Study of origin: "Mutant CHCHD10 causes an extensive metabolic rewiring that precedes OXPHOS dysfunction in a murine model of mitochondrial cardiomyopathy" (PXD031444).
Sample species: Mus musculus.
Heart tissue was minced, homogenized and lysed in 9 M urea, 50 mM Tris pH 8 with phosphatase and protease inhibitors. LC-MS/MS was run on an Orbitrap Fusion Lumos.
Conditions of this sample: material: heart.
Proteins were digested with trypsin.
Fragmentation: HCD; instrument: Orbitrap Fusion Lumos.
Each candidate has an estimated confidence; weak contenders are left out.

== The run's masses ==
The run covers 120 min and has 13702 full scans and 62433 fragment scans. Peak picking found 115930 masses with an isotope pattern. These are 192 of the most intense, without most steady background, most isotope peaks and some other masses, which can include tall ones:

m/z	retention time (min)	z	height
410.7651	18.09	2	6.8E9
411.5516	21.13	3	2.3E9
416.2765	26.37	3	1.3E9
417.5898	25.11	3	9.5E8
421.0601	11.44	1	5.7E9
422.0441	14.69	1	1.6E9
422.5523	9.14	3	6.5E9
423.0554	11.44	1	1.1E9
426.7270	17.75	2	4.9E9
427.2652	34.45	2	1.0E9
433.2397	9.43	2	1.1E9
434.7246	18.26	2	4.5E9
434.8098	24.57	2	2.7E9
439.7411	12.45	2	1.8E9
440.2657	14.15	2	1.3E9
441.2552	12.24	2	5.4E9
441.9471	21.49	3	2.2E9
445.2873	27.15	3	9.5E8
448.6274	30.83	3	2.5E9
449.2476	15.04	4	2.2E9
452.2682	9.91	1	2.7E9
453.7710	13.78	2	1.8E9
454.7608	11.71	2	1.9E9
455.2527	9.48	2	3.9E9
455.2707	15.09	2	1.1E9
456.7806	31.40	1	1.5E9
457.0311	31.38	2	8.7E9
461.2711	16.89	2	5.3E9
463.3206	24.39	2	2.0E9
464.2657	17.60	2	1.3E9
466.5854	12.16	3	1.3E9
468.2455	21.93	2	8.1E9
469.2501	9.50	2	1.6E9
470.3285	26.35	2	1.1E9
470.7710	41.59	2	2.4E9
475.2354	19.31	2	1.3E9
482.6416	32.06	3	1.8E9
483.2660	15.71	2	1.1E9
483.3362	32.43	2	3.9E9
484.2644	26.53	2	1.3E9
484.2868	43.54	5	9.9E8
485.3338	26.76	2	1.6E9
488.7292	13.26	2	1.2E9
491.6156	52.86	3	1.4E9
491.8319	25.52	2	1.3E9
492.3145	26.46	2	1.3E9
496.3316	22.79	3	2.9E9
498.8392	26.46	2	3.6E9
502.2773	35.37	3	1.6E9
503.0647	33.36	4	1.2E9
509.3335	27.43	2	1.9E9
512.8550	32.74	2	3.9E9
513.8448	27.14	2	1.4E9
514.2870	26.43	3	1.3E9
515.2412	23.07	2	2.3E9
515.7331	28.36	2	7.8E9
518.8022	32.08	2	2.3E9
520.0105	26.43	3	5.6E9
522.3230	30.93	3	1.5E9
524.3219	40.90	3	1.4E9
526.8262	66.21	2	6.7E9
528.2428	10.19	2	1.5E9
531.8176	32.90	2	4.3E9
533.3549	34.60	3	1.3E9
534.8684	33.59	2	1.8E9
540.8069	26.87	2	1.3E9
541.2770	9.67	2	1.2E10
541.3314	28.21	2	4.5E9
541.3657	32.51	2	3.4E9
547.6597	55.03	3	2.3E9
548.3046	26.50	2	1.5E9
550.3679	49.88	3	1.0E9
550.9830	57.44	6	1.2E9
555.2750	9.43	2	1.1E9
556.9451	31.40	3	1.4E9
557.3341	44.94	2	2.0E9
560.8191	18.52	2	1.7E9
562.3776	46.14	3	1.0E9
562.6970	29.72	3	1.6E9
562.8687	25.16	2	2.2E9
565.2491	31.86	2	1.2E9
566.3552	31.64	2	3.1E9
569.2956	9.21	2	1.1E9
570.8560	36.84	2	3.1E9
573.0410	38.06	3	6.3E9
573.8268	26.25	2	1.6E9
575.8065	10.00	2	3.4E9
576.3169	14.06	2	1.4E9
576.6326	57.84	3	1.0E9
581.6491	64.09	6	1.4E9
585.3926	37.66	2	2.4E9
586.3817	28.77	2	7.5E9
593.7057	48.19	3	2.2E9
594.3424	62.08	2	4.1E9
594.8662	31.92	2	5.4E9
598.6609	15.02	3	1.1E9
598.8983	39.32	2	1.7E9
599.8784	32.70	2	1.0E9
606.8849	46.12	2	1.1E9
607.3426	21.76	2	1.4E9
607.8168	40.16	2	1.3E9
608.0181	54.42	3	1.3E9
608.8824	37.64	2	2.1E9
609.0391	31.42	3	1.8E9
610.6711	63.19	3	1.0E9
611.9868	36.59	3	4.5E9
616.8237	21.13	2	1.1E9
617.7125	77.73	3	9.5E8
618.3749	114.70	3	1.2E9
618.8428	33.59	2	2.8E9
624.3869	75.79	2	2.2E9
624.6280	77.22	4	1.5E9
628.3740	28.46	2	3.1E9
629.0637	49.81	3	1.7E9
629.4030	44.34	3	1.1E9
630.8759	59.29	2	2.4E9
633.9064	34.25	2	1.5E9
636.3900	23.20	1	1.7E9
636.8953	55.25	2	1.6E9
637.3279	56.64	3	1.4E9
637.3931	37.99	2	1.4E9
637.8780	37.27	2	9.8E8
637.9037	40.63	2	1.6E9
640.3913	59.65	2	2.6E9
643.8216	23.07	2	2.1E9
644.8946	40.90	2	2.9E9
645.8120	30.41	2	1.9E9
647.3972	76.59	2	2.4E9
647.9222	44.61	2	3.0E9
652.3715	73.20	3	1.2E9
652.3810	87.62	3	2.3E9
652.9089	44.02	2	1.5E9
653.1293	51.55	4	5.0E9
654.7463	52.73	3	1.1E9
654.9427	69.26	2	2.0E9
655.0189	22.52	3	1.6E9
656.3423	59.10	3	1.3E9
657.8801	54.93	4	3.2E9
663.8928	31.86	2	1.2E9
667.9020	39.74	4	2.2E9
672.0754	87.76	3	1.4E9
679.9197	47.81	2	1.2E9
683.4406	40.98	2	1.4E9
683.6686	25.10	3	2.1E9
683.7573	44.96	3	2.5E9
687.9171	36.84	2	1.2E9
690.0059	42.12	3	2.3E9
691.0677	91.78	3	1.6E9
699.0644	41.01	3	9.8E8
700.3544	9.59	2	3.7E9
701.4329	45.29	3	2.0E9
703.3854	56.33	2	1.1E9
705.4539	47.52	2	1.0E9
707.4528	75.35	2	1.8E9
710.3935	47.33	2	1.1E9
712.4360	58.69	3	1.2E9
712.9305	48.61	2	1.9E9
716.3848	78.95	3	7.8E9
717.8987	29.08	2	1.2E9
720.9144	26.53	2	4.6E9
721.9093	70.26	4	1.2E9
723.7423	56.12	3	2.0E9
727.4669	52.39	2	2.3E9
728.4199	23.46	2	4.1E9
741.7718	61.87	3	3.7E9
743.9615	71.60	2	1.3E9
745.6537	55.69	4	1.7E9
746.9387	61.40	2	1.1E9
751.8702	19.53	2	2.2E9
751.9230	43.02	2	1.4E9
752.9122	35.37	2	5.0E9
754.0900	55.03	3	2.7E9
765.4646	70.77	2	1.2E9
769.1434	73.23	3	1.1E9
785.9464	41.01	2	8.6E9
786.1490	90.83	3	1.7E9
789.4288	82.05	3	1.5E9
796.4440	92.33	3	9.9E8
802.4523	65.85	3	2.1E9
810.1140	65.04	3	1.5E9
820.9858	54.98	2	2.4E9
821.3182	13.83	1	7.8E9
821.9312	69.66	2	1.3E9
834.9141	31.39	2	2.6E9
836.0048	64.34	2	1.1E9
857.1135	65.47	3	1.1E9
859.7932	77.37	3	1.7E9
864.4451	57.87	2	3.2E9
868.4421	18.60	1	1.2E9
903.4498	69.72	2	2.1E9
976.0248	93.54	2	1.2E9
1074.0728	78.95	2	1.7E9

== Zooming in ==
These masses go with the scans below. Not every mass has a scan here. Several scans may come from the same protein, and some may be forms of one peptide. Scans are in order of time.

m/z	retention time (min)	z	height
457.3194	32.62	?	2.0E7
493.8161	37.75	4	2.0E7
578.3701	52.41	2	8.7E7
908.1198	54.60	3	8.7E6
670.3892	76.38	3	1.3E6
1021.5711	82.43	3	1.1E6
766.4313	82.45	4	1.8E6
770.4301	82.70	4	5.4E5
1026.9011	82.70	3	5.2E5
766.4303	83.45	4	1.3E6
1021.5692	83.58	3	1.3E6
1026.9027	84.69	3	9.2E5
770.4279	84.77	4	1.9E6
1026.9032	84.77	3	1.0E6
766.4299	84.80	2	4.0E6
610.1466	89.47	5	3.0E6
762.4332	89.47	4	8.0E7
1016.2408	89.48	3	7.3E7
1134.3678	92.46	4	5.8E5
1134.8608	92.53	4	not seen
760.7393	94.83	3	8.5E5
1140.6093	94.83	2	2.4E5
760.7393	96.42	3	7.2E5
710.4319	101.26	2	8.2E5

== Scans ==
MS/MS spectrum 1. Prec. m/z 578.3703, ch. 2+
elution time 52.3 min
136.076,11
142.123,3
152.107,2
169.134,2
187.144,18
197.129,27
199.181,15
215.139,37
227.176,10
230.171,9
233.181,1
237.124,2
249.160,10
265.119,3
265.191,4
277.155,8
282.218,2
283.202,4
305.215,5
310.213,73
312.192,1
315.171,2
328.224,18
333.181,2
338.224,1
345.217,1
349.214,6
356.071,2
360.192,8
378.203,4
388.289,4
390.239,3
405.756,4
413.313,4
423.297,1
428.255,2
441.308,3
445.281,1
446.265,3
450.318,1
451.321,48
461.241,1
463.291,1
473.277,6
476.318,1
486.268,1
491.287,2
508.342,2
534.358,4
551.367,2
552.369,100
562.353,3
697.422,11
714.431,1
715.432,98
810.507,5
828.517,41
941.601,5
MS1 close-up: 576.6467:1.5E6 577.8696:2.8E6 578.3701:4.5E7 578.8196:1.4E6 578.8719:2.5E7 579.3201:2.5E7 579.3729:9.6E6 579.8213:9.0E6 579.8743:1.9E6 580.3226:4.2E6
Interpretation: LTILYTK(tmtpro) [0.98]
Marked peaks: {"immonium Y": 136.076, "a2": 187.144, "b2-H2O": 197.129, "int(IL-CO)": 199.181, "b2": 215.139, "int(IL)": 227.176, "int(YT-CO)": 237.124, "int(LY-CO)": 249.160, "int(YT)": 265.119, "int(LY)": 277.155, "tag ion": 305.215, "b3-H2O": 310.213, "b3": 328.224, "int(LYT-H2O)": 360.192, "int(LYT)": 378.203, "int(ILY)": 390.239, "y4-H2O(2+)": 405.756, "a4": 413.313, "b4-H2O": 423.297, "b4": 441.308, "y1": 451.321, "int(TILY)": 491.287, "y2-H2O": 534.358, "y2": 552.369, "y3-H2O": 697.422, "y3": 715.432, "y4-H2O": 810.507, "y4": 828.517, "y5": 941.601}

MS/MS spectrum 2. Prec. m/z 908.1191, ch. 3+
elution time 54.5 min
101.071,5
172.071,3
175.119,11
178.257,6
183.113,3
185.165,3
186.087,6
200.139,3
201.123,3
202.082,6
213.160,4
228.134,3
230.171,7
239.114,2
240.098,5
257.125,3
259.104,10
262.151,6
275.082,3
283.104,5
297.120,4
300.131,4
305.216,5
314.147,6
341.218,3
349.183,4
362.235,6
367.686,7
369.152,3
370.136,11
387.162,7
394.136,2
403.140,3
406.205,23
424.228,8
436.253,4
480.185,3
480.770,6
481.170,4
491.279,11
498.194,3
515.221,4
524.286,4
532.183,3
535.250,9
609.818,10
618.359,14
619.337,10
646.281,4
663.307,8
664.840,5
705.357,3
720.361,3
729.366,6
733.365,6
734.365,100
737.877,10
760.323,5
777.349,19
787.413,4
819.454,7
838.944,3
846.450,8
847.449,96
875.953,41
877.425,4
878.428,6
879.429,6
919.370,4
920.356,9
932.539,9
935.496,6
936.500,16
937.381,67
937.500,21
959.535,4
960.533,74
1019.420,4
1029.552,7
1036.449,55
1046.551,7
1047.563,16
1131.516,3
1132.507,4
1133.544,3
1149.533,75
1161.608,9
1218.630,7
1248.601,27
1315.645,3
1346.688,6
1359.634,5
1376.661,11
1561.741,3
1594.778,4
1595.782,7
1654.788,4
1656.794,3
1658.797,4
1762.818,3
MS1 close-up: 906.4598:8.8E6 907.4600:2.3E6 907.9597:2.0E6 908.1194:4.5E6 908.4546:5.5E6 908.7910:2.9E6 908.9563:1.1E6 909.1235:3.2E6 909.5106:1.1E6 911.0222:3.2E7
Interpretation: (tmtpro)-GEQDLISNGQQVLVC(cam)NQEGSSR [0.99]
Marked peaks: {"immonium Q": 101.071, "int(NG)": 172.071, "y1": 175.119, "int(IS-H2O)": 183.113, "int(VL-CO)": 185.165, "int(GQ)": 186.087, "int(QV-CO)": 200.139, "int(IS)": 201.123, "int(SN)": 202.082, "int(VL)": 213.160, "int(QV)": 228.134, "int(QQ)": 257.125, "int(SNG)": 259.104, "y2": 262.151, "int(C(cam)N)": 275.082, "int(NGQ)": 300.131, "tag ion": 305.216, "int(GQQ)": 314.147, "int(QVL)": 341.218, "y3": 349.183, "b1": 362.235, "int(SNGQ)": 387.162, "int(C(cam)NQ)": 403.140, "y4": 406.205, "b2": 491.279, "int(C(cam)NQE)": 532.183, "y5": 535.250, "b3": 619.337, "y6-NH3": 646.281, "y6": 663.307, "b4": 734.365, "y7-NH3": 760.323, "y7": 777.349, "a5": 819.454, "b5": 847.449, "y8-H2O": 919.370, "y8-NH3": 920.356, "a6": 932.539, "y8": 937.381, "b6": 960.533, "y9-NH3": 1019.420, "b7-H2O": 1029.552, "y9": 1036.449, "b7": 1047.563, "y10-H2O": 1131.516, "y10-NH3": 1132.507, "y10": 1149.533, "b8": 1161.608, "b9": 1218.630, "y11": 1248.601, "b10": 1346.688, "y12-NH3": 1359.634, "y12": 1376.661, "y14": 1561.741, "y16": 1762.818}

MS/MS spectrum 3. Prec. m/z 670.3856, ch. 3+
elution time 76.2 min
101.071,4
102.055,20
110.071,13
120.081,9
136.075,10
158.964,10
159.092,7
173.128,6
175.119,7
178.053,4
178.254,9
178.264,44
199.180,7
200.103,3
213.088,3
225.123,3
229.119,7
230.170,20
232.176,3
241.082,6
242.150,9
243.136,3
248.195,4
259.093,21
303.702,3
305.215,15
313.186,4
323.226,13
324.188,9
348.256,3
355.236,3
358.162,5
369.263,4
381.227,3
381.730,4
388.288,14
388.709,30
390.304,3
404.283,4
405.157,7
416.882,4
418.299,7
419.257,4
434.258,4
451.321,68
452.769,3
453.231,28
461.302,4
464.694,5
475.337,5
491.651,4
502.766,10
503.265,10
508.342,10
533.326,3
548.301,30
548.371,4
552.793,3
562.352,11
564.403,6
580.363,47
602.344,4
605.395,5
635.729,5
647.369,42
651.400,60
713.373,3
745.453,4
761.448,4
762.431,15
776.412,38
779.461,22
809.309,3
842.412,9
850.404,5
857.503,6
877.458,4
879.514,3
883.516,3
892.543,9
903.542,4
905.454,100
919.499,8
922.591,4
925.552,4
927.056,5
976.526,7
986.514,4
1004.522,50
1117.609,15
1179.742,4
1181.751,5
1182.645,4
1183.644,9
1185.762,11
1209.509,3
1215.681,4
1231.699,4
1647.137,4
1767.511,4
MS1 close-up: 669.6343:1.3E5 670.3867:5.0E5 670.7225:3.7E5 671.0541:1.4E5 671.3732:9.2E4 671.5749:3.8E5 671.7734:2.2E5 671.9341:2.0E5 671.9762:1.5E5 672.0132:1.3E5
Interpretation: (tmtpro)-GGEVEEVILQAEK(tmtpro) [0.99]
Marked peaks: {"immonium Q": 101.071, "immonium E": 102.055, "int(QA)": 200.103, "int(EV)": 229.119, "int(EE-H2O)": 241.082, "int(LQ)": 242.150, "int(EE)": 259.093, "tag ion": 305.215, "int(LQA)": 313.186, "int(ILQ)": 355.236, "int(EVE)": 358.162, "y4-H2O(2+)": 381.227, "b2": 419.257, "y1": 451.321, "b3": 548.301, "y2-H2O": 562.352, "y2": 580.363, "b4": 647.369, "y3": 651.400, "y4-H2O": 761.448, "y4-NH3": 762.431, "b5": 776.412, "y4": 779.461, "a6": 877.458, "y5": 892.543, "b6": 905.454, "a7": 976.526, "b7-H2O": 986.514, "b7": 1004.522, "b8": 1117.609}

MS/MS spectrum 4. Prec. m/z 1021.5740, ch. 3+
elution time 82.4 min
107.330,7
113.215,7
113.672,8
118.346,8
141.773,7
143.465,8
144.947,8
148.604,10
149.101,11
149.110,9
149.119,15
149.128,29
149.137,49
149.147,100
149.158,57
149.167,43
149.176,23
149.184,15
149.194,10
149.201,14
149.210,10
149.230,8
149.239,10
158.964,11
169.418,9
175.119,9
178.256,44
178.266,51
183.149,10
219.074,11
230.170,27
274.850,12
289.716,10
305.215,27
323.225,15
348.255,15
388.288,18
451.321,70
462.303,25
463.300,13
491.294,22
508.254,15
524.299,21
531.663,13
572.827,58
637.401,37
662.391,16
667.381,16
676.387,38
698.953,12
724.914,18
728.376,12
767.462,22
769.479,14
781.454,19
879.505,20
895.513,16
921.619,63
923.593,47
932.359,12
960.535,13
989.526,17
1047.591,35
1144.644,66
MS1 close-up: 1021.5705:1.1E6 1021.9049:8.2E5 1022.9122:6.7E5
Interpretation: (tmtpro)-WK(tmtpro)PW(ox)EPLVEEPPANQWK(tmtpro) [0.60]; alternatively (tmtpro)-WK(tmtpro)P(ox)WEPLVEEPPANQWK(tmtpro) [0.15]
The doubt is over which residue is modified.
Marked peaks for the leading candidate: {"tag ion": 305.215, "y1": 451.321, "b2(2+)": 462.303, "a1": 463.300, "b1": 491.294, "int(PPANQ)": 508.254, "y6(2+)": 524.299, "y7(2+)": 572.827, "y2": 637.401, "b5-H2O(2+)": 667.381, "b5(2+)": 676.387, "b6(2+)": 724.914, "b7(2+)": 781.454, "y4": 879.505, "b9(2+)": 895.513, "b2": 923.593, "y6": 1047.591, "y7": 1144.644}

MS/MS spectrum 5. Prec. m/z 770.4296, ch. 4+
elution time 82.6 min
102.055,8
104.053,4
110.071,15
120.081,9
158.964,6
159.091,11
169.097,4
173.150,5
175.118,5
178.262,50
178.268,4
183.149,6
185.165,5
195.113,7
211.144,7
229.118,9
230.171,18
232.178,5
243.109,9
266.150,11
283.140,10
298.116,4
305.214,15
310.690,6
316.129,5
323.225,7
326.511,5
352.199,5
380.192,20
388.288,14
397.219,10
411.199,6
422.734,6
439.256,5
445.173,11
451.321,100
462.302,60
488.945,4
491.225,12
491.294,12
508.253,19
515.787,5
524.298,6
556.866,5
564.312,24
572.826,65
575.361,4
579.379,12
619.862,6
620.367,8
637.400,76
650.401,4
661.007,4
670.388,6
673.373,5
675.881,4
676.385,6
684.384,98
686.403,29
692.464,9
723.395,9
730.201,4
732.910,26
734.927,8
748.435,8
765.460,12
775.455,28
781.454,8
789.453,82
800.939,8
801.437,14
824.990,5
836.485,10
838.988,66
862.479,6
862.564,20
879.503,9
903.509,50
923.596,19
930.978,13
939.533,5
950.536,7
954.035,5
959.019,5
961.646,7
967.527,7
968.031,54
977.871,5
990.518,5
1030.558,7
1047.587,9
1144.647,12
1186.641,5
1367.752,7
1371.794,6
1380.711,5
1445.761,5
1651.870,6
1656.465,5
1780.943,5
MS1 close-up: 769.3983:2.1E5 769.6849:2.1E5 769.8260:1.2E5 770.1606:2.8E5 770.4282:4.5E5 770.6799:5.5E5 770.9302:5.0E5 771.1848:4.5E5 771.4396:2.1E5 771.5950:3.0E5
Interpretation: (tmtpro)-WK(tmtpro)PW(diox)EPLVEEPPANQWK(tmtpro) [0.85]
Marked peaks: {"immonium E": 102.055, "immonium W": 159.091, "int(PA)": 169.097, "int(PL-CO)": 183.149, "int(PP)": 195.113, "int(PL)": 211.144, "int(VE)": 229.118, "int(NQ)": 243.109, "int(PPA)": 266.150, "int(PAN)": 283.140, "tag ion": 305.214, "y2-NH3(2+)": 310.690, "int(PW(diox))": 316.129, "int(PPAN)": 380.192, "int(PANQ)": 411.199, "int(EPLV)": 439.256, "int(PW(diox)E)": 445.173, "y1": 451.321, "b2(2+)": 462.302, "b1": 491.294, "int(PPANQ)": 508.253, "y6-NH3(2+)": 515.787, "y6(2+)": 524.298, "y7-NH3(2+)": 564.312, "y7(2+)": 572.826, "b4(2+)": 619.862, "y2-NH3": 620.367, "y2": 637.400, "b5(2+)": 684.384, "b6(2+)": 732.910, "y3-NH3": 748.435, "y3": 765.460, "b7(2+)": 789.453, "b8(2+)": 838.988, "y4-NH3": 862.479, "y4": 879.503, "b9(2+)": 903.509, "b2": 923.596, "y5": 950.536, "b10-H2O(2+)": 959.019, "b10(2+)": 968.031, "y6-NH3": 1030.558, "y6": 1047.587, "y7": 1144.647, "b5": 1367.752}

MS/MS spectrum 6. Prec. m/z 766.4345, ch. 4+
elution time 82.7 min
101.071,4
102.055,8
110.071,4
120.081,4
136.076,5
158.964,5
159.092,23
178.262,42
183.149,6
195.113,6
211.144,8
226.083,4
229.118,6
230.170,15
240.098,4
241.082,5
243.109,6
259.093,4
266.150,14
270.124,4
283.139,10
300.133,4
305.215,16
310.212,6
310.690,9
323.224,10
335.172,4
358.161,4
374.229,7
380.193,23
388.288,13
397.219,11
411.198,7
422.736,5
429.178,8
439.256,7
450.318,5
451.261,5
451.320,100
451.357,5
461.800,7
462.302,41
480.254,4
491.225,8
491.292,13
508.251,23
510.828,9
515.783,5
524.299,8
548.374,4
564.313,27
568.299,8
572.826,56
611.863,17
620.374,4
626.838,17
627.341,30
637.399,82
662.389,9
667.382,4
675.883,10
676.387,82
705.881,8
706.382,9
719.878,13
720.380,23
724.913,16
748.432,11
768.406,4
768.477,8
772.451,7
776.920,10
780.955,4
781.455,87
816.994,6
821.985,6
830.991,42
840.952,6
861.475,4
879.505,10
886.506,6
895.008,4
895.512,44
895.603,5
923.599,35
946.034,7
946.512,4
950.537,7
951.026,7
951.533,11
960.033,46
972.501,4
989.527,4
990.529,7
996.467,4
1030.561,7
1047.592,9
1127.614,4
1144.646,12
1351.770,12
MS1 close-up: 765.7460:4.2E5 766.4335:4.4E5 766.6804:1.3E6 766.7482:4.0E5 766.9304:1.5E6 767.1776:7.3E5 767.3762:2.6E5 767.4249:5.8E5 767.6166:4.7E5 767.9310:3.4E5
Against scan 5, this peptide measures about 15.98 Da lighter. Recurring here: that scan's y1, y2, y4, y5, y6, y6(2+), y7 and y7(2+). Moved by the same mass, divided by the ion's charge: scan 5's b4(2+) to 611.863, b5 to 1351.770, b5(2+) to 676.387, b6(2+) to 724.913, b7(2+) to 781.455.
Interpretation: (tmtpro)-WK(tmtpro)PW(ox)EPLVEEPPANQWK(tmtpro) [0.85]
Marked peaks: {"immonium Q": 101.071, "immonium E": 102.055, "immonium W": 159.092, "int(PL-CO)": 183.149, "int(PP)": 195.113, "int(PL)": 211.144, "int(VE)": 229.118, "int(EE-H2O)": 241.082, "int(NQ)": 243.109, "int(EE)": 259.093, "int(PPA)": 266.150, "int(PAN)": 283.139, "int(PW(ox))": 300.133, "tag ion": 305.215, "int(PLV)": 310.212, "y2-NH3(2+)": 310.690, "int(VEE)": 358.161, "int(PPAN)": 380.193, "int(PANQ)": 411.198, "int(PW(ox)E)": 429.178, "int(EPLV)": 439.256, "y1": 451.320, "b2(2+)": 462.302, "b1": 491.292, "int(PPANQ)": 508.251, "b3(2+)": 510.828, "y6-NH3(2+)": 515.783, "y6(2+)": 524.299, "y7-NH3(2+)": 564.313, "int(PLVEE)": 568.299, "y7(2+)": 572.826, "b4(2+)": 611.863, "y2-NH3": 620.374, "y2": 637.399, "b5-H2O(2+)": 667.382, "b5(2+)": 676.387, "b6(2+)": 724.913, "y3-NH3": 748.432, "b7-H2O(2+)": 772.451, "b7(2+)": 781.455, "b8-H2O(2+)": 821.985, "b8(2+)": 830.991, "int(K(tmtpro)PW(ox)E)": 861.475, "y4": 879.505, "b9-H2O(2+)": 886.506, "b9(2+)": 895.512, "a2": 895.603, "b2": 923.599, "y5": 950.537, "b10-H2O(2+)": 951.026, "b10-H2O(2+) iso1": 951.533, "b10(2+)": 960.033, "y6-NH3": 1030.561, "y6": 1047.592, "y7-NH3": 1127.614, "y7": 1144.646, "b5": 1351.770}

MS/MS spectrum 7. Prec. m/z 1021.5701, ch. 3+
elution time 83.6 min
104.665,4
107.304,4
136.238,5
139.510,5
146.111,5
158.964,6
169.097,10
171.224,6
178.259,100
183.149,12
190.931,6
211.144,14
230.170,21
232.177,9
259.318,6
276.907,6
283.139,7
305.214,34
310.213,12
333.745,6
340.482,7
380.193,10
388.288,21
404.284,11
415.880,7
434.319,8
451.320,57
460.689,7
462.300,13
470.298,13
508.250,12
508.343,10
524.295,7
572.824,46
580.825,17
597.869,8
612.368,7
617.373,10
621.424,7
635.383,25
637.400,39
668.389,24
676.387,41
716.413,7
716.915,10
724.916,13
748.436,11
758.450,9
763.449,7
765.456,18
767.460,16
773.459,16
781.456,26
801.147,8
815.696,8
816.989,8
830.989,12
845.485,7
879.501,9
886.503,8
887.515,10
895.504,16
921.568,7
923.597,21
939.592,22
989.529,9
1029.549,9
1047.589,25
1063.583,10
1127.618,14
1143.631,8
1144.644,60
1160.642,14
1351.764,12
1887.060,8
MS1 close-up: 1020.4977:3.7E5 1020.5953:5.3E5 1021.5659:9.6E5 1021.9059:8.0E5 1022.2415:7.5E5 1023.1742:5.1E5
Interpretation: (tmtpro)-W(ox)K(tmtpro)PWEPLVEEPPANQWK(tmtpro) [0.35]; alternatively (tmtpro)-WK(tmtpro)PW(ox)EPLVEEPPANQWK(tmtpro) [0.30]; alternatively (tmtpro)-WK(tmtpro)P(ox)WEPLVEEPPANQWK(tmtpro) [0.10]
The doubt is over which residue is modified.
Marked peaks for the leading candidate: {"int(PA)": 169.097, "int(PL-CO)": 183.149, "int(PL)": 211.144, "int(PAN)": 283.139, "tag ion": 305.214, "int(PLV)": 310.213, "int(PPAN)": 380.193, "y1": 451.320, "b2(2+)": 470.298, "int(PPANQ)": 508.250, "y6(2+)": 524.295, "y7(2+)": 572.824, "y2": 637.400, "b5(2+)": 676.387, "b6(2+)": 724.916, "y3-NH3": 748.436, "y3": 765.456, "b7(2+)": 781.456, "b8(2+)": 830.989, "int(K(tmtpro)PWE)": 845.485, "y4": 879.501, "b9-H2O(2+)": 886.503, "b9(2+)": 895.504, "b2": 939.592, "y6": 1047.589, "y7-NH3": 1127.618, "y7": 1144.644, "b5": 1351.764}

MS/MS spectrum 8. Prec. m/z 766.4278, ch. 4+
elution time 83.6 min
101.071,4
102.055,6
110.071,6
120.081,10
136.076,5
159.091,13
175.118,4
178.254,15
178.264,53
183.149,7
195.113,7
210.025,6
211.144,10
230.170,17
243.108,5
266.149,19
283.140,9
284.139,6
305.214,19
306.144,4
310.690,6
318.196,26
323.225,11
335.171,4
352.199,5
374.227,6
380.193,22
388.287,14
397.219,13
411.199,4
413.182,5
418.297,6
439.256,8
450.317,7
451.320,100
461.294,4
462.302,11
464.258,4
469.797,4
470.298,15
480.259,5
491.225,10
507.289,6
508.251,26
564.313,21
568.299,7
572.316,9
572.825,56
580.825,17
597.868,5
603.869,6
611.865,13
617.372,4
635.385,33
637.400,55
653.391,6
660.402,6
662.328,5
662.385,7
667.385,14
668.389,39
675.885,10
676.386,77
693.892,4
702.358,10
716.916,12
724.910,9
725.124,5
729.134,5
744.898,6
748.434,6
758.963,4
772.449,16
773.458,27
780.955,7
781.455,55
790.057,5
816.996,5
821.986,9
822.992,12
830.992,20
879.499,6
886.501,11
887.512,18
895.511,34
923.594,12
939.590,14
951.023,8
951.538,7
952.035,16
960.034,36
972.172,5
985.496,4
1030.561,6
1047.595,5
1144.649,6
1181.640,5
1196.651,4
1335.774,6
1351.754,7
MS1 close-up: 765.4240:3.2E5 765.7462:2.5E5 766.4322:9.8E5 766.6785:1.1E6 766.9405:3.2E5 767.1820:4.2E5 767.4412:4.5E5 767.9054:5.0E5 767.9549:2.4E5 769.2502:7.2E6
The same precursor as scan 6. A modification may sit on another residue here, which would move the fragments between the two sites. Shared peaks include scan 6's b9(2+), b10(2+), y1, y2, y4, y6, y7 and y7(2+).
Interpretation: (tmtpro)-W(ox)K(tmtpro)PWEPLVEEPPANQWK(tmtpro) [0.70]
Marked peaks: {"immonium Q": 101.071, "immonium E": 102.055, "immonium W": 159.091, "int(PL-CO)": 183.149, "int(PP)": 195.113, "int(PL)": 211.144, "int(NQ)": 243.108, "int(PPA)": 266.149, "int(PAN)": 283.140, "int(PW)": 284.139, "tag ion": 305.214, "y2-NH3(2+)": 310.690, "int(PPAN)": 380.193, "int(PANQ)": 411.199, "int(PWE)": 413.182, "int(EPLV)": 439.256, "y1": 451.320, "b2-H2O(2+)": 461.294, "b2(2+)": 470.298, "b1": 507.289, "int(PPANQ)": 508.251, "y7-NH3(2+)": 564.313, "int(PLVEE)": 568.299, "y7(2+)": 572.825, "b4(2+)": 611.865, "y2": 637.400, "b5-H2O(2+)": 667.385, "b5(2+)": 676.386, "b6(2+)": 724.910, "y3-NH3": 748.434, "b7-H2O(2+)": 772.449, "b7(2+)": 781.455, "b8-H2O(2+)": 821.986, "b8(2+)": 830.992, "y4": 879.499, "b9-H2O(2+)": 886.501, "b9(2+)": 895.511, "b2": 939.590, "b10-H2O(2+)": 951.023, "b10(2+)": 960.034, "y6-NH3": 1030.561, "y6": 1047.595, "y7": 1144.649, "b5": 1351.754}

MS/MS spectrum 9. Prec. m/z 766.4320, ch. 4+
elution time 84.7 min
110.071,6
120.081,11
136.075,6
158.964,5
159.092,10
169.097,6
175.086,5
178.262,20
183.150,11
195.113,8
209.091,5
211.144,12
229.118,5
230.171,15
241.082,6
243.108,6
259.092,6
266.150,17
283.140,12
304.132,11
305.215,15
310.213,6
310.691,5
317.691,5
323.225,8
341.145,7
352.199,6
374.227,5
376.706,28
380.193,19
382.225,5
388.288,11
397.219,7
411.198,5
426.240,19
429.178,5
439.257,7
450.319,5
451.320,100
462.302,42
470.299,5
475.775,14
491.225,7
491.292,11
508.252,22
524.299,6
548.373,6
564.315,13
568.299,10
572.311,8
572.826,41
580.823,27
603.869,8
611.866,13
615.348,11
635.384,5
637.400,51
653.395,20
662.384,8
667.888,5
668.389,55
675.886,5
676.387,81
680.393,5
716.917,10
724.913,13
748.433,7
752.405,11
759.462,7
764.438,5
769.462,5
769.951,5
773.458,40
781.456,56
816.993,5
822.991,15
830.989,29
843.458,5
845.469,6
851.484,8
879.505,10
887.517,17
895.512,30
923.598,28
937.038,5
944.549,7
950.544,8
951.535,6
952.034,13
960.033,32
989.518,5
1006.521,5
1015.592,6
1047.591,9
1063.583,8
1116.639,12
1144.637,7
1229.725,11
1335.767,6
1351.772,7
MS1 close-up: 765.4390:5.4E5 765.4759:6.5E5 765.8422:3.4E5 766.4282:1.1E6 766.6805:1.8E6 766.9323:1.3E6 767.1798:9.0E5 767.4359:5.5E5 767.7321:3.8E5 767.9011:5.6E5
The same precursor as scan 6, but 2 min later. Shared peaks include that scan's y1, y2, y4, y5, y6, y6(2+), y7 and y7(2+).
Interpretation: (tmtpro)-WK(tmtpro)PW(ox)EPLVEEPPANQWK(tmtpro) [0.50]; alternatively (tmtpro)-WK(tmtpro)P(ox)WEPLVEEPPANQWK(tmtpro) [0.15]; alternatively (tmtpro)-WK(tmtpro)PWEP(ox)LVEEPPANQWK(tmtpro) [0.05]
The doubt is over which residue is modified.
Marked peaks for the leading candidate: {"immonium W": 159.092, "int(PA)": 169.097, "int(PL-CO)": 183.150, "int(PP)": 195.113, "int(PL)": 211.144, "int(VE)": 229.118, "int(EE-H2O)": 241.082, "int(NQ)": 243.108, "int(EE)": 259.092, "int(PPA)": 266.150, "int(PAN)": 283.140, "tag ion": 305.215, "int(PLV)": 310.213, "y2-NH3(2+)": 310.691, "int(PPAN)": 380.193, "int(PANQ)": 411.198, "int(PW(ox)E)": 429.178, "int(EPLV)": 439.257, "y1": 451.320, "b2(2+)": 462.302, "y5(2+)": 475.775, "b1": 491.292, "int(PPANQ)": 508.252, "y6(2+)": 524.299, "y7-NH3(2+)": 564.315, "int(PLVEE)": 568.299, "y7(2+)": 572.826, "b4(2+)": 611.866, "y2": 637.400, "b5(2+)": 676.387, "b6(2+)": 724.913, "y3-NH3": 748.433, "b7(2+)": 781.456, "b8(2+)": 830.989, "y4": 879.505, "b9(2+)": 895.512, "b2": 923.598, "y5": 950.544, "b10(2+)": 960.033, "y6": 1047.591, "y7": 1144.637, "b5": 1351.772}

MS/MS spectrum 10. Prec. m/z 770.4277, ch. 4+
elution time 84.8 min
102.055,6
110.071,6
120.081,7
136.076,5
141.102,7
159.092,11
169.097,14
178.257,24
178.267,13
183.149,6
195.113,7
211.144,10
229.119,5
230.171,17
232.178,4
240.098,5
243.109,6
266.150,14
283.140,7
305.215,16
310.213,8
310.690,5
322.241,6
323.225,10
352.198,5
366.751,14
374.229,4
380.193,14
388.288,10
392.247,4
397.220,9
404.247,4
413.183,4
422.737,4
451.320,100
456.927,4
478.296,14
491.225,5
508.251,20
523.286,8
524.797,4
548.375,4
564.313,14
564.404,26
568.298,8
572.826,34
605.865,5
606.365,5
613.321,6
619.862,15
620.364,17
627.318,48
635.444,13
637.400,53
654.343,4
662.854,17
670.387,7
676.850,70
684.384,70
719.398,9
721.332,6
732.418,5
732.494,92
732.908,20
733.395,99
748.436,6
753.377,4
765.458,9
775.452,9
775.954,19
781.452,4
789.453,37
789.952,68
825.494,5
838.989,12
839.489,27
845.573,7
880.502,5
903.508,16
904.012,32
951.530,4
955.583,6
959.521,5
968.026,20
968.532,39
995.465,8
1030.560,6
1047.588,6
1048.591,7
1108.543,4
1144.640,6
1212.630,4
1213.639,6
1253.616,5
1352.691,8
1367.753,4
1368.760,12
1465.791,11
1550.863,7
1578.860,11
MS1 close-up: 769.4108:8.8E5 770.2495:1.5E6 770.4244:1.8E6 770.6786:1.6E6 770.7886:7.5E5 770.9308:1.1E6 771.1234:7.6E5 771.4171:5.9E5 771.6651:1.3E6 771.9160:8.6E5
The same precursor as scan 5, but 2 min later. A modification may sit on another residue here, which would move the fragments between the two sites. Shared peaks include scan 5's b9(2+), b10(2+), y1, y2, y3, y6, y7 and y7(2+).
Interpretation: (tmtpro)-W(diox)K(tmtpro)PWEPLVEEPPANQWK(tmtpro) [0.90]
Marked peaks: {"immonium E": 102.055, "immonium W": 159.092, "int(PPA)": 266.150, "int(PAN)": 283.140, "tag ion": 305.215, "int(PLV)": 310.213, "y2-NH3(2+)": 310.690, "int(PPAN)": 380.193, "int(PWE)": 413.183, "y1": 451.320, "b2(2+)": 478.296, "int(PPANQ)": 508.251, "b1": 523.286, "y7-NH3(2+)": 564.313, "int(PLVEE)": 568.298, "y7(2+)": 572.826, "b4(2+)": 619.862, "b4(2+) iso1": 620.364, "y2": 637.400, "b5(2+)": 684.384, "b6(2+)": 732.908, "y3-NH3": 748.436, "y3": 765.458, "b7(2+)": 789.453, "b7(2+) iso1": 789.952, "b8(2+)": 838.989, "b9(2+)": 903.508, "b9(2+) iso1": 904.012, "b2": 955.583, "b10-NH3(2+)": 959.521, "b10(2+)": 968.026, "b10(2+) iso1": 968.532, "y6-NH3": 1030.560, "y6": 1047.588, "y6 iso1": 1048.591, "y7": 1144.640, "b5": 1367.753}

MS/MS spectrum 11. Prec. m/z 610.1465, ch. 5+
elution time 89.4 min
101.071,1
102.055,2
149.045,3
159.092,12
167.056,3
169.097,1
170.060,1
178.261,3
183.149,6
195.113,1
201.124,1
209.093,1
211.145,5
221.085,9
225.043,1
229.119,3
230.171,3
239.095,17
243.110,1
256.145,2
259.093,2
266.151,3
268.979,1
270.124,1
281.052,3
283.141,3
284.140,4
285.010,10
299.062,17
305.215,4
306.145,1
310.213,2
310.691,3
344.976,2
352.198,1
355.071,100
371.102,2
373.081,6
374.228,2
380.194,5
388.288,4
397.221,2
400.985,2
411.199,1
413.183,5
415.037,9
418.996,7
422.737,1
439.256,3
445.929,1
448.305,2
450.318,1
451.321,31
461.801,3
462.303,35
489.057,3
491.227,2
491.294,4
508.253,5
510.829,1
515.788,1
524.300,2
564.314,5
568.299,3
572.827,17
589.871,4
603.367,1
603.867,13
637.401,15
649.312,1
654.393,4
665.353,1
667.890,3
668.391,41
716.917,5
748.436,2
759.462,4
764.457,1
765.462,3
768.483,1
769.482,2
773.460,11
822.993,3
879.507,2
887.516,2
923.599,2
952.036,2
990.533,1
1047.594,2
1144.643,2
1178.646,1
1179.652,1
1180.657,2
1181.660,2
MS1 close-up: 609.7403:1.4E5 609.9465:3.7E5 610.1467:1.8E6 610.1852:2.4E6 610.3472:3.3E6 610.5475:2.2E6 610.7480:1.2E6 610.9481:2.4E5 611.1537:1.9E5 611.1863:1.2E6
Against scan 6, this peptide measures about 16.01 Da lighter. Recurring here: that scan's b3(2+), y1, y2, y4, y6, y6(2+), y7 and y7(2+). Moved by the same mass, divided by the ion's charge: scan 6's b4(2+) to 603.867, b5(2+) to 668.391, b6(2+) to 716.917, b7(2+) to 773.460, b8(2+) to 822.993.
Interpretation: (tmtpro)-WK(tmtpro)PWEPLVEEPPANQWK(tmtpro) [0.99]
Marked peaks: {"immonium Q": 101.071, "immonium E": 102.055, "immonium W": 159.092, "int(PA)": 169.097, "int(PL-CO)": 183.149, "int(PP)": 195.113, "int(VE-CO)": 201.124, "int(PL)": 211.145, "int(VE)": 229.119, "int(NQ)": 243.110, "int(PW-CO)": 256.145, "int(EE)": 259.093, "int(PPA)": 266.151, "int(PAN)": 283.141, "int(PW)": 284.140, "tag ion": 305.215, "int(PLV)": 310.213, "y2-NH3(2+)": 310.691, "int(PPAN)": 380.194, "int(PANQ)": 411.199, "int(PWE)": 413.183, "int(EPLV)": 439.256, "y1": 451.321, "b2(2+)": 462.303, "b1": 491.294, "int(PPANQ)": 508.253, "b3(2+)": 510.829, "y6-NH3(2+)": 515.788, "y6(2+)": 524.300, "y7-NH3(2+)": 564.314, "int(PLVEE)": 568.299, "y7(2+)": 572.827, "b4(2+)": 603.867, "y2": 637.401, "int(PLVEEP)": 665.353, "b5(2+)": 668.391, "b6(2+)": 716.917, "y3-NH3": 748.436, "b7-H2O(2+)": 764.457, "y3": 765.462, "b7(2+)": 773.460, "b8(2+)": 822.993, "y4": 879.507, "b9(2+)": 887.516, "b2": 923.599, "b10(2+)": 952.036, "y6": 1047.594, "y7": 1144.643}

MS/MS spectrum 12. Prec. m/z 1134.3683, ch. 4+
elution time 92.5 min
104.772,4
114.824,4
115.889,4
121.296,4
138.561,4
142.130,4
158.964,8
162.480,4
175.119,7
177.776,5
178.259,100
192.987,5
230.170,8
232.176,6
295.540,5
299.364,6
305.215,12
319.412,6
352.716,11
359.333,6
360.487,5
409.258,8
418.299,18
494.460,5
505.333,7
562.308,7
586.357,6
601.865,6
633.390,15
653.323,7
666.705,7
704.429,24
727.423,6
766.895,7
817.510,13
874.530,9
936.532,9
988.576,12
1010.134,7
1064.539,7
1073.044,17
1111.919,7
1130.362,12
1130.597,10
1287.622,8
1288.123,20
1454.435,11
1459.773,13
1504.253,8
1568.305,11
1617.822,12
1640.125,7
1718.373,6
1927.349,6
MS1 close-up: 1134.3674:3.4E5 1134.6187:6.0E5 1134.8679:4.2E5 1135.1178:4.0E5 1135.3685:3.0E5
Interpretation: (tmtpro)-LSQALGNITVVQK(tmtpro)GEQDLISNGQQVLVC(cam)NQEGSSRR [0.90]
Marked peaks: {"y1": 175.119, "tag ion": 305.215, "b1": 418.299, "b2": 505.333, "y5": 562.308, "b3": 633.390, "y11(2+)": 653.323, "b4": 704.429, "y13(2+)": 766.895, "b5": 817.510, "b6": 874.530, "b7": 988.576, "y19-NH3(2+)": 1064.539, "y19(2+)": 1073.044, "y23(2+)": 1287.622, "y23(2+) iso1": 1288.123}

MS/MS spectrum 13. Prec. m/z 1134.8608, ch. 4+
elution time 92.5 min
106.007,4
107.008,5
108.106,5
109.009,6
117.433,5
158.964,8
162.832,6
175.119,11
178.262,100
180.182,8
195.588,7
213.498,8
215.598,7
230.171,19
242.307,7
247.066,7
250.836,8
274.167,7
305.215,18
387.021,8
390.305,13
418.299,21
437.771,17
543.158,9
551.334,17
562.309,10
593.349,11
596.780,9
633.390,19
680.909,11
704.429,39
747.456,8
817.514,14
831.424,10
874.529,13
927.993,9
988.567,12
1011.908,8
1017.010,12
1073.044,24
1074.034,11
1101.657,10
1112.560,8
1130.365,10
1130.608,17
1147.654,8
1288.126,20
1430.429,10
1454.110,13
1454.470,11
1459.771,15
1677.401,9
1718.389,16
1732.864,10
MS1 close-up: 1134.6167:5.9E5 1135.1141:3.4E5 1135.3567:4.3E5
Interpretation: (tmtpro)-LSQALGNITVVQK(tmtpro)GEQDLISN(deam)GQQVLVC(cam)NQEGSSRR via the M+1 peak [0.25]; alternatively (tmtpro)-LSQALGNITVVQK(tmtpro)GEQ(deam)DLISNGQQVLVC(cam)NQEGSSRR via the M+1 peak [0.25]; alternatively (tmtpro)-LSQALGNITVVQ(deam)K(tmtpro)GEQDLISNGQQVLVC(cam)NQEGSSRR via the M+1 peak [0.20]; alternatively (tmtpro)-LSQALGNITVVQK(tmtpro)GEQDLISNGQQVLVC(cam)NQEGSSRR via the M+2 peak [0.15]
A deamidated peptide is hard to tell from a heavier isotope of the unmodified one.
Marked peaks for the leading candidate: {"y1": 175.119, "tag ion": 305.215, "a1": 390.305, "b1": 418.299, "y5": 562.309, "y10(2+)": 596.780, "b3": 633.390, "b4": 704.429, "b5": 817.514, "b6": 874.529, "b7": 988.567, "y18(2+)": 1017.010, "b8": 1101.657, "precursor-NH3(4+)": 1130.365, "precursor-NH3(4+) iso1": 1130.608, "y23(2+)": 1288.126}

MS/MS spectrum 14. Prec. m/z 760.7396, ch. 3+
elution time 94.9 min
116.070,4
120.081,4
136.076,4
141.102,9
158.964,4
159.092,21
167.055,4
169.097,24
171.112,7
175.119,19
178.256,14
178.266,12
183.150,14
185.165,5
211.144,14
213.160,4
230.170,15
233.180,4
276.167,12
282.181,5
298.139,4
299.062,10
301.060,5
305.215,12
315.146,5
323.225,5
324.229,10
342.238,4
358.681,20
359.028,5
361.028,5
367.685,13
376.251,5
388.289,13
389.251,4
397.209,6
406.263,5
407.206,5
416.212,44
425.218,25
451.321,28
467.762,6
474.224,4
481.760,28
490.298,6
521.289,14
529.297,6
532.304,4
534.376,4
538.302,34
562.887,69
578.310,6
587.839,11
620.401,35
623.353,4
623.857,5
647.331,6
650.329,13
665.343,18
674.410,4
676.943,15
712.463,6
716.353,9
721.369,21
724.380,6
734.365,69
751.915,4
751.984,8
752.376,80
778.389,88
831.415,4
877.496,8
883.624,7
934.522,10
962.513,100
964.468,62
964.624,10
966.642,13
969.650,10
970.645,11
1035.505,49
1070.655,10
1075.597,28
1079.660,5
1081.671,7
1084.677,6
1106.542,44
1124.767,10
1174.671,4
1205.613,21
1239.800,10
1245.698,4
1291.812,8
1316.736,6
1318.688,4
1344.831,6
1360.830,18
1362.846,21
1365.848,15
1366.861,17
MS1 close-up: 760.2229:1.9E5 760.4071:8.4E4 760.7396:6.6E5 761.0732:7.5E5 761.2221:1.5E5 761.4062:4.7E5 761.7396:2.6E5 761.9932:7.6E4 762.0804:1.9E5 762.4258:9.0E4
Interpretation: (tmtpro)-TN(deam)GSSPLLVAAWGAC(cam)TLTR [0.99]
Marked peaks: {"immonium W": 159.092, "int(VA)": 171.112, "y1": 175.119, "int(PL-CO)": 183.150, "int(LV-CO)": 185.165, "int(PL)": 211.144, "int(LV)": 213.160, "y2": 276.167, "tag ion": 305.215, "int(AWG)": 315.146, "int(PLL)": 324.229, "y3": 389.251, "b1": 406.263, "y8-NH3(2+)": 474.224, "y4": 490.298, "b2": 521.289, "b3": 578.310, "b4-H2O": 647.331, "y5": 650.329, "b4": 665.343, "y6": 721.369, "a5": 724.380, "b5-H2O": 734.365, "b5": 752.376, "y7": 778.389, "b6-H2O": 831.415, "a7": 934.522, "b7": 962.513, "y8": 964.468, "y9": 1035.505, "b8": 1075.597, "y10": 1106.542, "b9": 1174.671, "y11": 1205.613, "b10": 1245.698, "b11": 1316.736, "y12": 1318.688}

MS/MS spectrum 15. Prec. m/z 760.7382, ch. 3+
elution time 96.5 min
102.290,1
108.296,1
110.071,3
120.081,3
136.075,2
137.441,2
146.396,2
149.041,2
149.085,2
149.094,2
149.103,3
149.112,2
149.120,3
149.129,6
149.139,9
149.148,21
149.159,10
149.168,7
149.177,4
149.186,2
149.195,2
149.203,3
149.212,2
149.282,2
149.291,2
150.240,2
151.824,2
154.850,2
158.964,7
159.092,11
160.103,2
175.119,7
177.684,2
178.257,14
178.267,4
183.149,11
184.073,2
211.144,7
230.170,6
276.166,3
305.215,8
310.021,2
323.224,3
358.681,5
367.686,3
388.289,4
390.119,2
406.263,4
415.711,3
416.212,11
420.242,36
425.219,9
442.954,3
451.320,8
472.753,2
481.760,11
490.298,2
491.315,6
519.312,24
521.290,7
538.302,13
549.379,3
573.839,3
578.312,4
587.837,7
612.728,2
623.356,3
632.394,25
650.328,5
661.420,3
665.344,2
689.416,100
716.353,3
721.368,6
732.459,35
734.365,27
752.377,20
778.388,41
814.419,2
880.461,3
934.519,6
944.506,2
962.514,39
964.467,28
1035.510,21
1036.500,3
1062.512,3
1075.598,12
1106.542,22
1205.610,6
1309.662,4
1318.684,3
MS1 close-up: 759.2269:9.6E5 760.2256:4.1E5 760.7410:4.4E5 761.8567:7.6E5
Same precursor as scan 14, but 2 min later. Recurring here: that scan's y5, y6, y7, y8, y9, y10, y11 and y12.
Interpretation: (tmtpro)-TN(deam)GSSPLLVAAWGAC(cam)TLTR [0.99]
Marked peaks: {"immonium W": 159.092, "y1": 175.119, "y2": 276.166, "tag ion": 305.215, "b1": 406.263, "y4": 490.298, "b2": 521.290, "b3": 578.312, "y5": 650.328, "b4": 665.344, "y6": 721.368, "b5-H2O": 734.365, "b5": 752.377, "y7": 778.388, "y17(2+)": 880.461, "a7": 934.519, "b7-H2O": 944.506, "b7": 962.514, "y8": 964.467, "y9": 1035.510, "b8": 1075.598, "y10": 1106.542, "y11": 1205.610, "y12": 1318.684}

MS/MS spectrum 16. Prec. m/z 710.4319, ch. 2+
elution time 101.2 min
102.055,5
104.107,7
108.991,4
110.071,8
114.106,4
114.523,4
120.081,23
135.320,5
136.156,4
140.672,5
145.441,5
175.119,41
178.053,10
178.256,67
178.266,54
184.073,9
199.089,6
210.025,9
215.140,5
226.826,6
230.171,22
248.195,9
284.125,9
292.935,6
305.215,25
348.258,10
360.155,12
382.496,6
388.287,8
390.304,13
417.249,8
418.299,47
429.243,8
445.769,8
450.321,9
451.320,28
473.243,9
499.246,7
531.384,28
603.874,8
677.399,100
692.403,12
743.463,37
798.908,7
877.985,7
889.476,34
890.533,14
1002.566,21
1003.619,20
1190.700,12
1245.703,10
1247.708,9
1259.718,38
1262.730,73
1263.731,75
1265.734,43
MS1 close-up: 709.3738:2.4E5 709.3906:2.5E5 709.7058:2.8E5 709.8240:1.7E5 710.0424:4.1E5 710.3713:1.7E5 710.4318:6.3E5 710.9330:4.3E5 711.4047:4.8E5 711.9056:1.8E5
Interpretation: (tmtpro)-LLPDFLLER [0.99]
Marked peaks: {"immonium E": 102.055, "immonium F": 120.081, "y1": 175.119, "tag ion": 305.215, "int(PDF)": 360.155, "a1": 390.304, "y3": 417.249, "b1": 418.299, "int(LPDF)": 473.243, "b2": 531.384, "y5": 677.399, "b4": 743.463, "y7": 889.476, "b5": 890.533, "y8": 1002.566, "b6": 1003.619}

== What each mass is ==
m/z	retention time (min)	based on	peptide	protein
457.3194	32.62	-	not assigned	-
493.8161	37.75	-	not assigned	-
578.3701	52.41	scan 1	LTILYTK(tmtpro)	Ndufa5
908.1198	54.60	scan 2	(tmtpro)-GEQDLISNGQQVLVC(cam)NQEGSSR	Naxd
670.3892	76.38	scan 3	(tmtpro)-GGEVEEVILQAEK(tmtpro)	Ndufa5
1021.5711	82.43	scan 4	(tmtpro)-WK(tmtpro)PW(ox)EPLVEEPPANQWK(tmtpro) (uncertain)	Ndufa5, if the peptide is right
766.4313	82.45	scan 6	(tmtpro)-WK(tmtpro)PW(ox)EPLVEEPPANQWK(tmtpro)	Ndufa5
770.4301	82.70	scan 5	(tmtpro)-WK(tmtpro)PW(diox)EPLVEEPPANQWK(tmtpro)	Ndufa5
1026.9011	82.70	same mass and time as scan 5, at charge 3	(tmtpro)-WK(tmtpro)PW(diox)EPLVEEPPANQWK(tmtpro)	Ndufa5
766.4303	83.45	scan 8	(tmtpro)-W(ox)K(tmtpro)PWEPLVEEPPANQWK(tmtpro) (uncertain)	Ndufa5, if the peptide is right
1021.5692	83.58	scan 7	(tmtpro)-W(ox)K(tmtpro)PWEPLVEEPPANQWK(tmtpro) (only a guess)	Ndufa5, if the peptide is right
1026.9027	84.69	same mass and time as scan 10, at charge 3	(tmtpro)-W(diox)K(tmtpro)PWEPLVEEPPANQWK(tmtpro)	Ndufa5
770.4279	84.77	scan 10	(tmtpro)-W(diox)K(tmtpro)PWEPLVEEPPANQWK(tmtpro)	Ndufa5
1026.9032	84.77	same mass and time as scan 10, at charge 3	(tmtpro)-W(diox)K(tmtpro)PWEPLVEEPPANQWK(tmtpro)	Ndufa5
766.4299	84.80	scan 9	(tmtpro)-WK(tmtpro)PW(ox)EPLVEEPPANQWK(tmtpro) (uncertain)	Ndufa5, if the peptide is right
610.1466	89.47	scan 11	(tmtpro)-WK(tmtpro)PWEPLVEEPPANQWK(tmtpro)	Ndufa5
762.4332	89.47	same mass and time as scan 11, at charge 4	(tmtpro)-WK(tmtpro)PWEPLVEEPPANQWK(tmtpro)	Ndufa5
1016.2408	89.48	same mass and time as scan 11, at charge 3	(tmtpro)-WK(tmtpro)PWEPLVEEPPANQWK(tmtpro)	Ndufa5
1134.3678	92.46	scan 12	(tmtpro)-LSQALGNITVVQK(tmtpro)GEQDLISNGQQVLVC(cam)NQEGSSRR	Naxd
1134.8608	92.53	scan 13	(tmtpro)-LSQALGNITVVQK(tmtpro)GEQDLISN(deam)GQQVLVC(cam)NQEGSSRR via the M+1 peak (uncertain)	Naxd
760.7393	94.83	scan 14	(tmtpro)-TN(deam)GSSPLLVAAWGAC(cam)TLTR	Naxd
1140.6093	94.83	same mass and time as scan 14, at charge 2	(tmtpro)-TN(deam)GSSPLLVAAWGAC(cam)TLTR	Naxd
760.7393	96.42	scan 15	(tmtpro)-TN(deam)GSSPLLVAAWGAC(cam)TLTR	Naxd
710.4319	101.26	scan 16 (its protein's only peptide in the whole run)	(tmtpro)-LLPDFLLER	Ifrd2 (rests on one peptide)

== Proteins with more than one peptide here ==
- Scans 1, 3, 5, 6, 10 and 11: 3 peptides of NADH dehydrogenase [ubiquinone] 1 alpha subcomplex subunit 5 (Ndufa5, Q9CPP6). These scans cover residues 24-30, 74-86 and 97-113 of its 116 residues. Scans 4, 7, 8 and 9 may belong here too.
- Scans 2, 12, 13, 14 and 15: 3 peptides of ATP-dependent (S)-NAD(P)H-hydrate dehydratase (Naxd, Q9CZ42). These scans cover residues 230-265 and 292-310 of its 343 residues.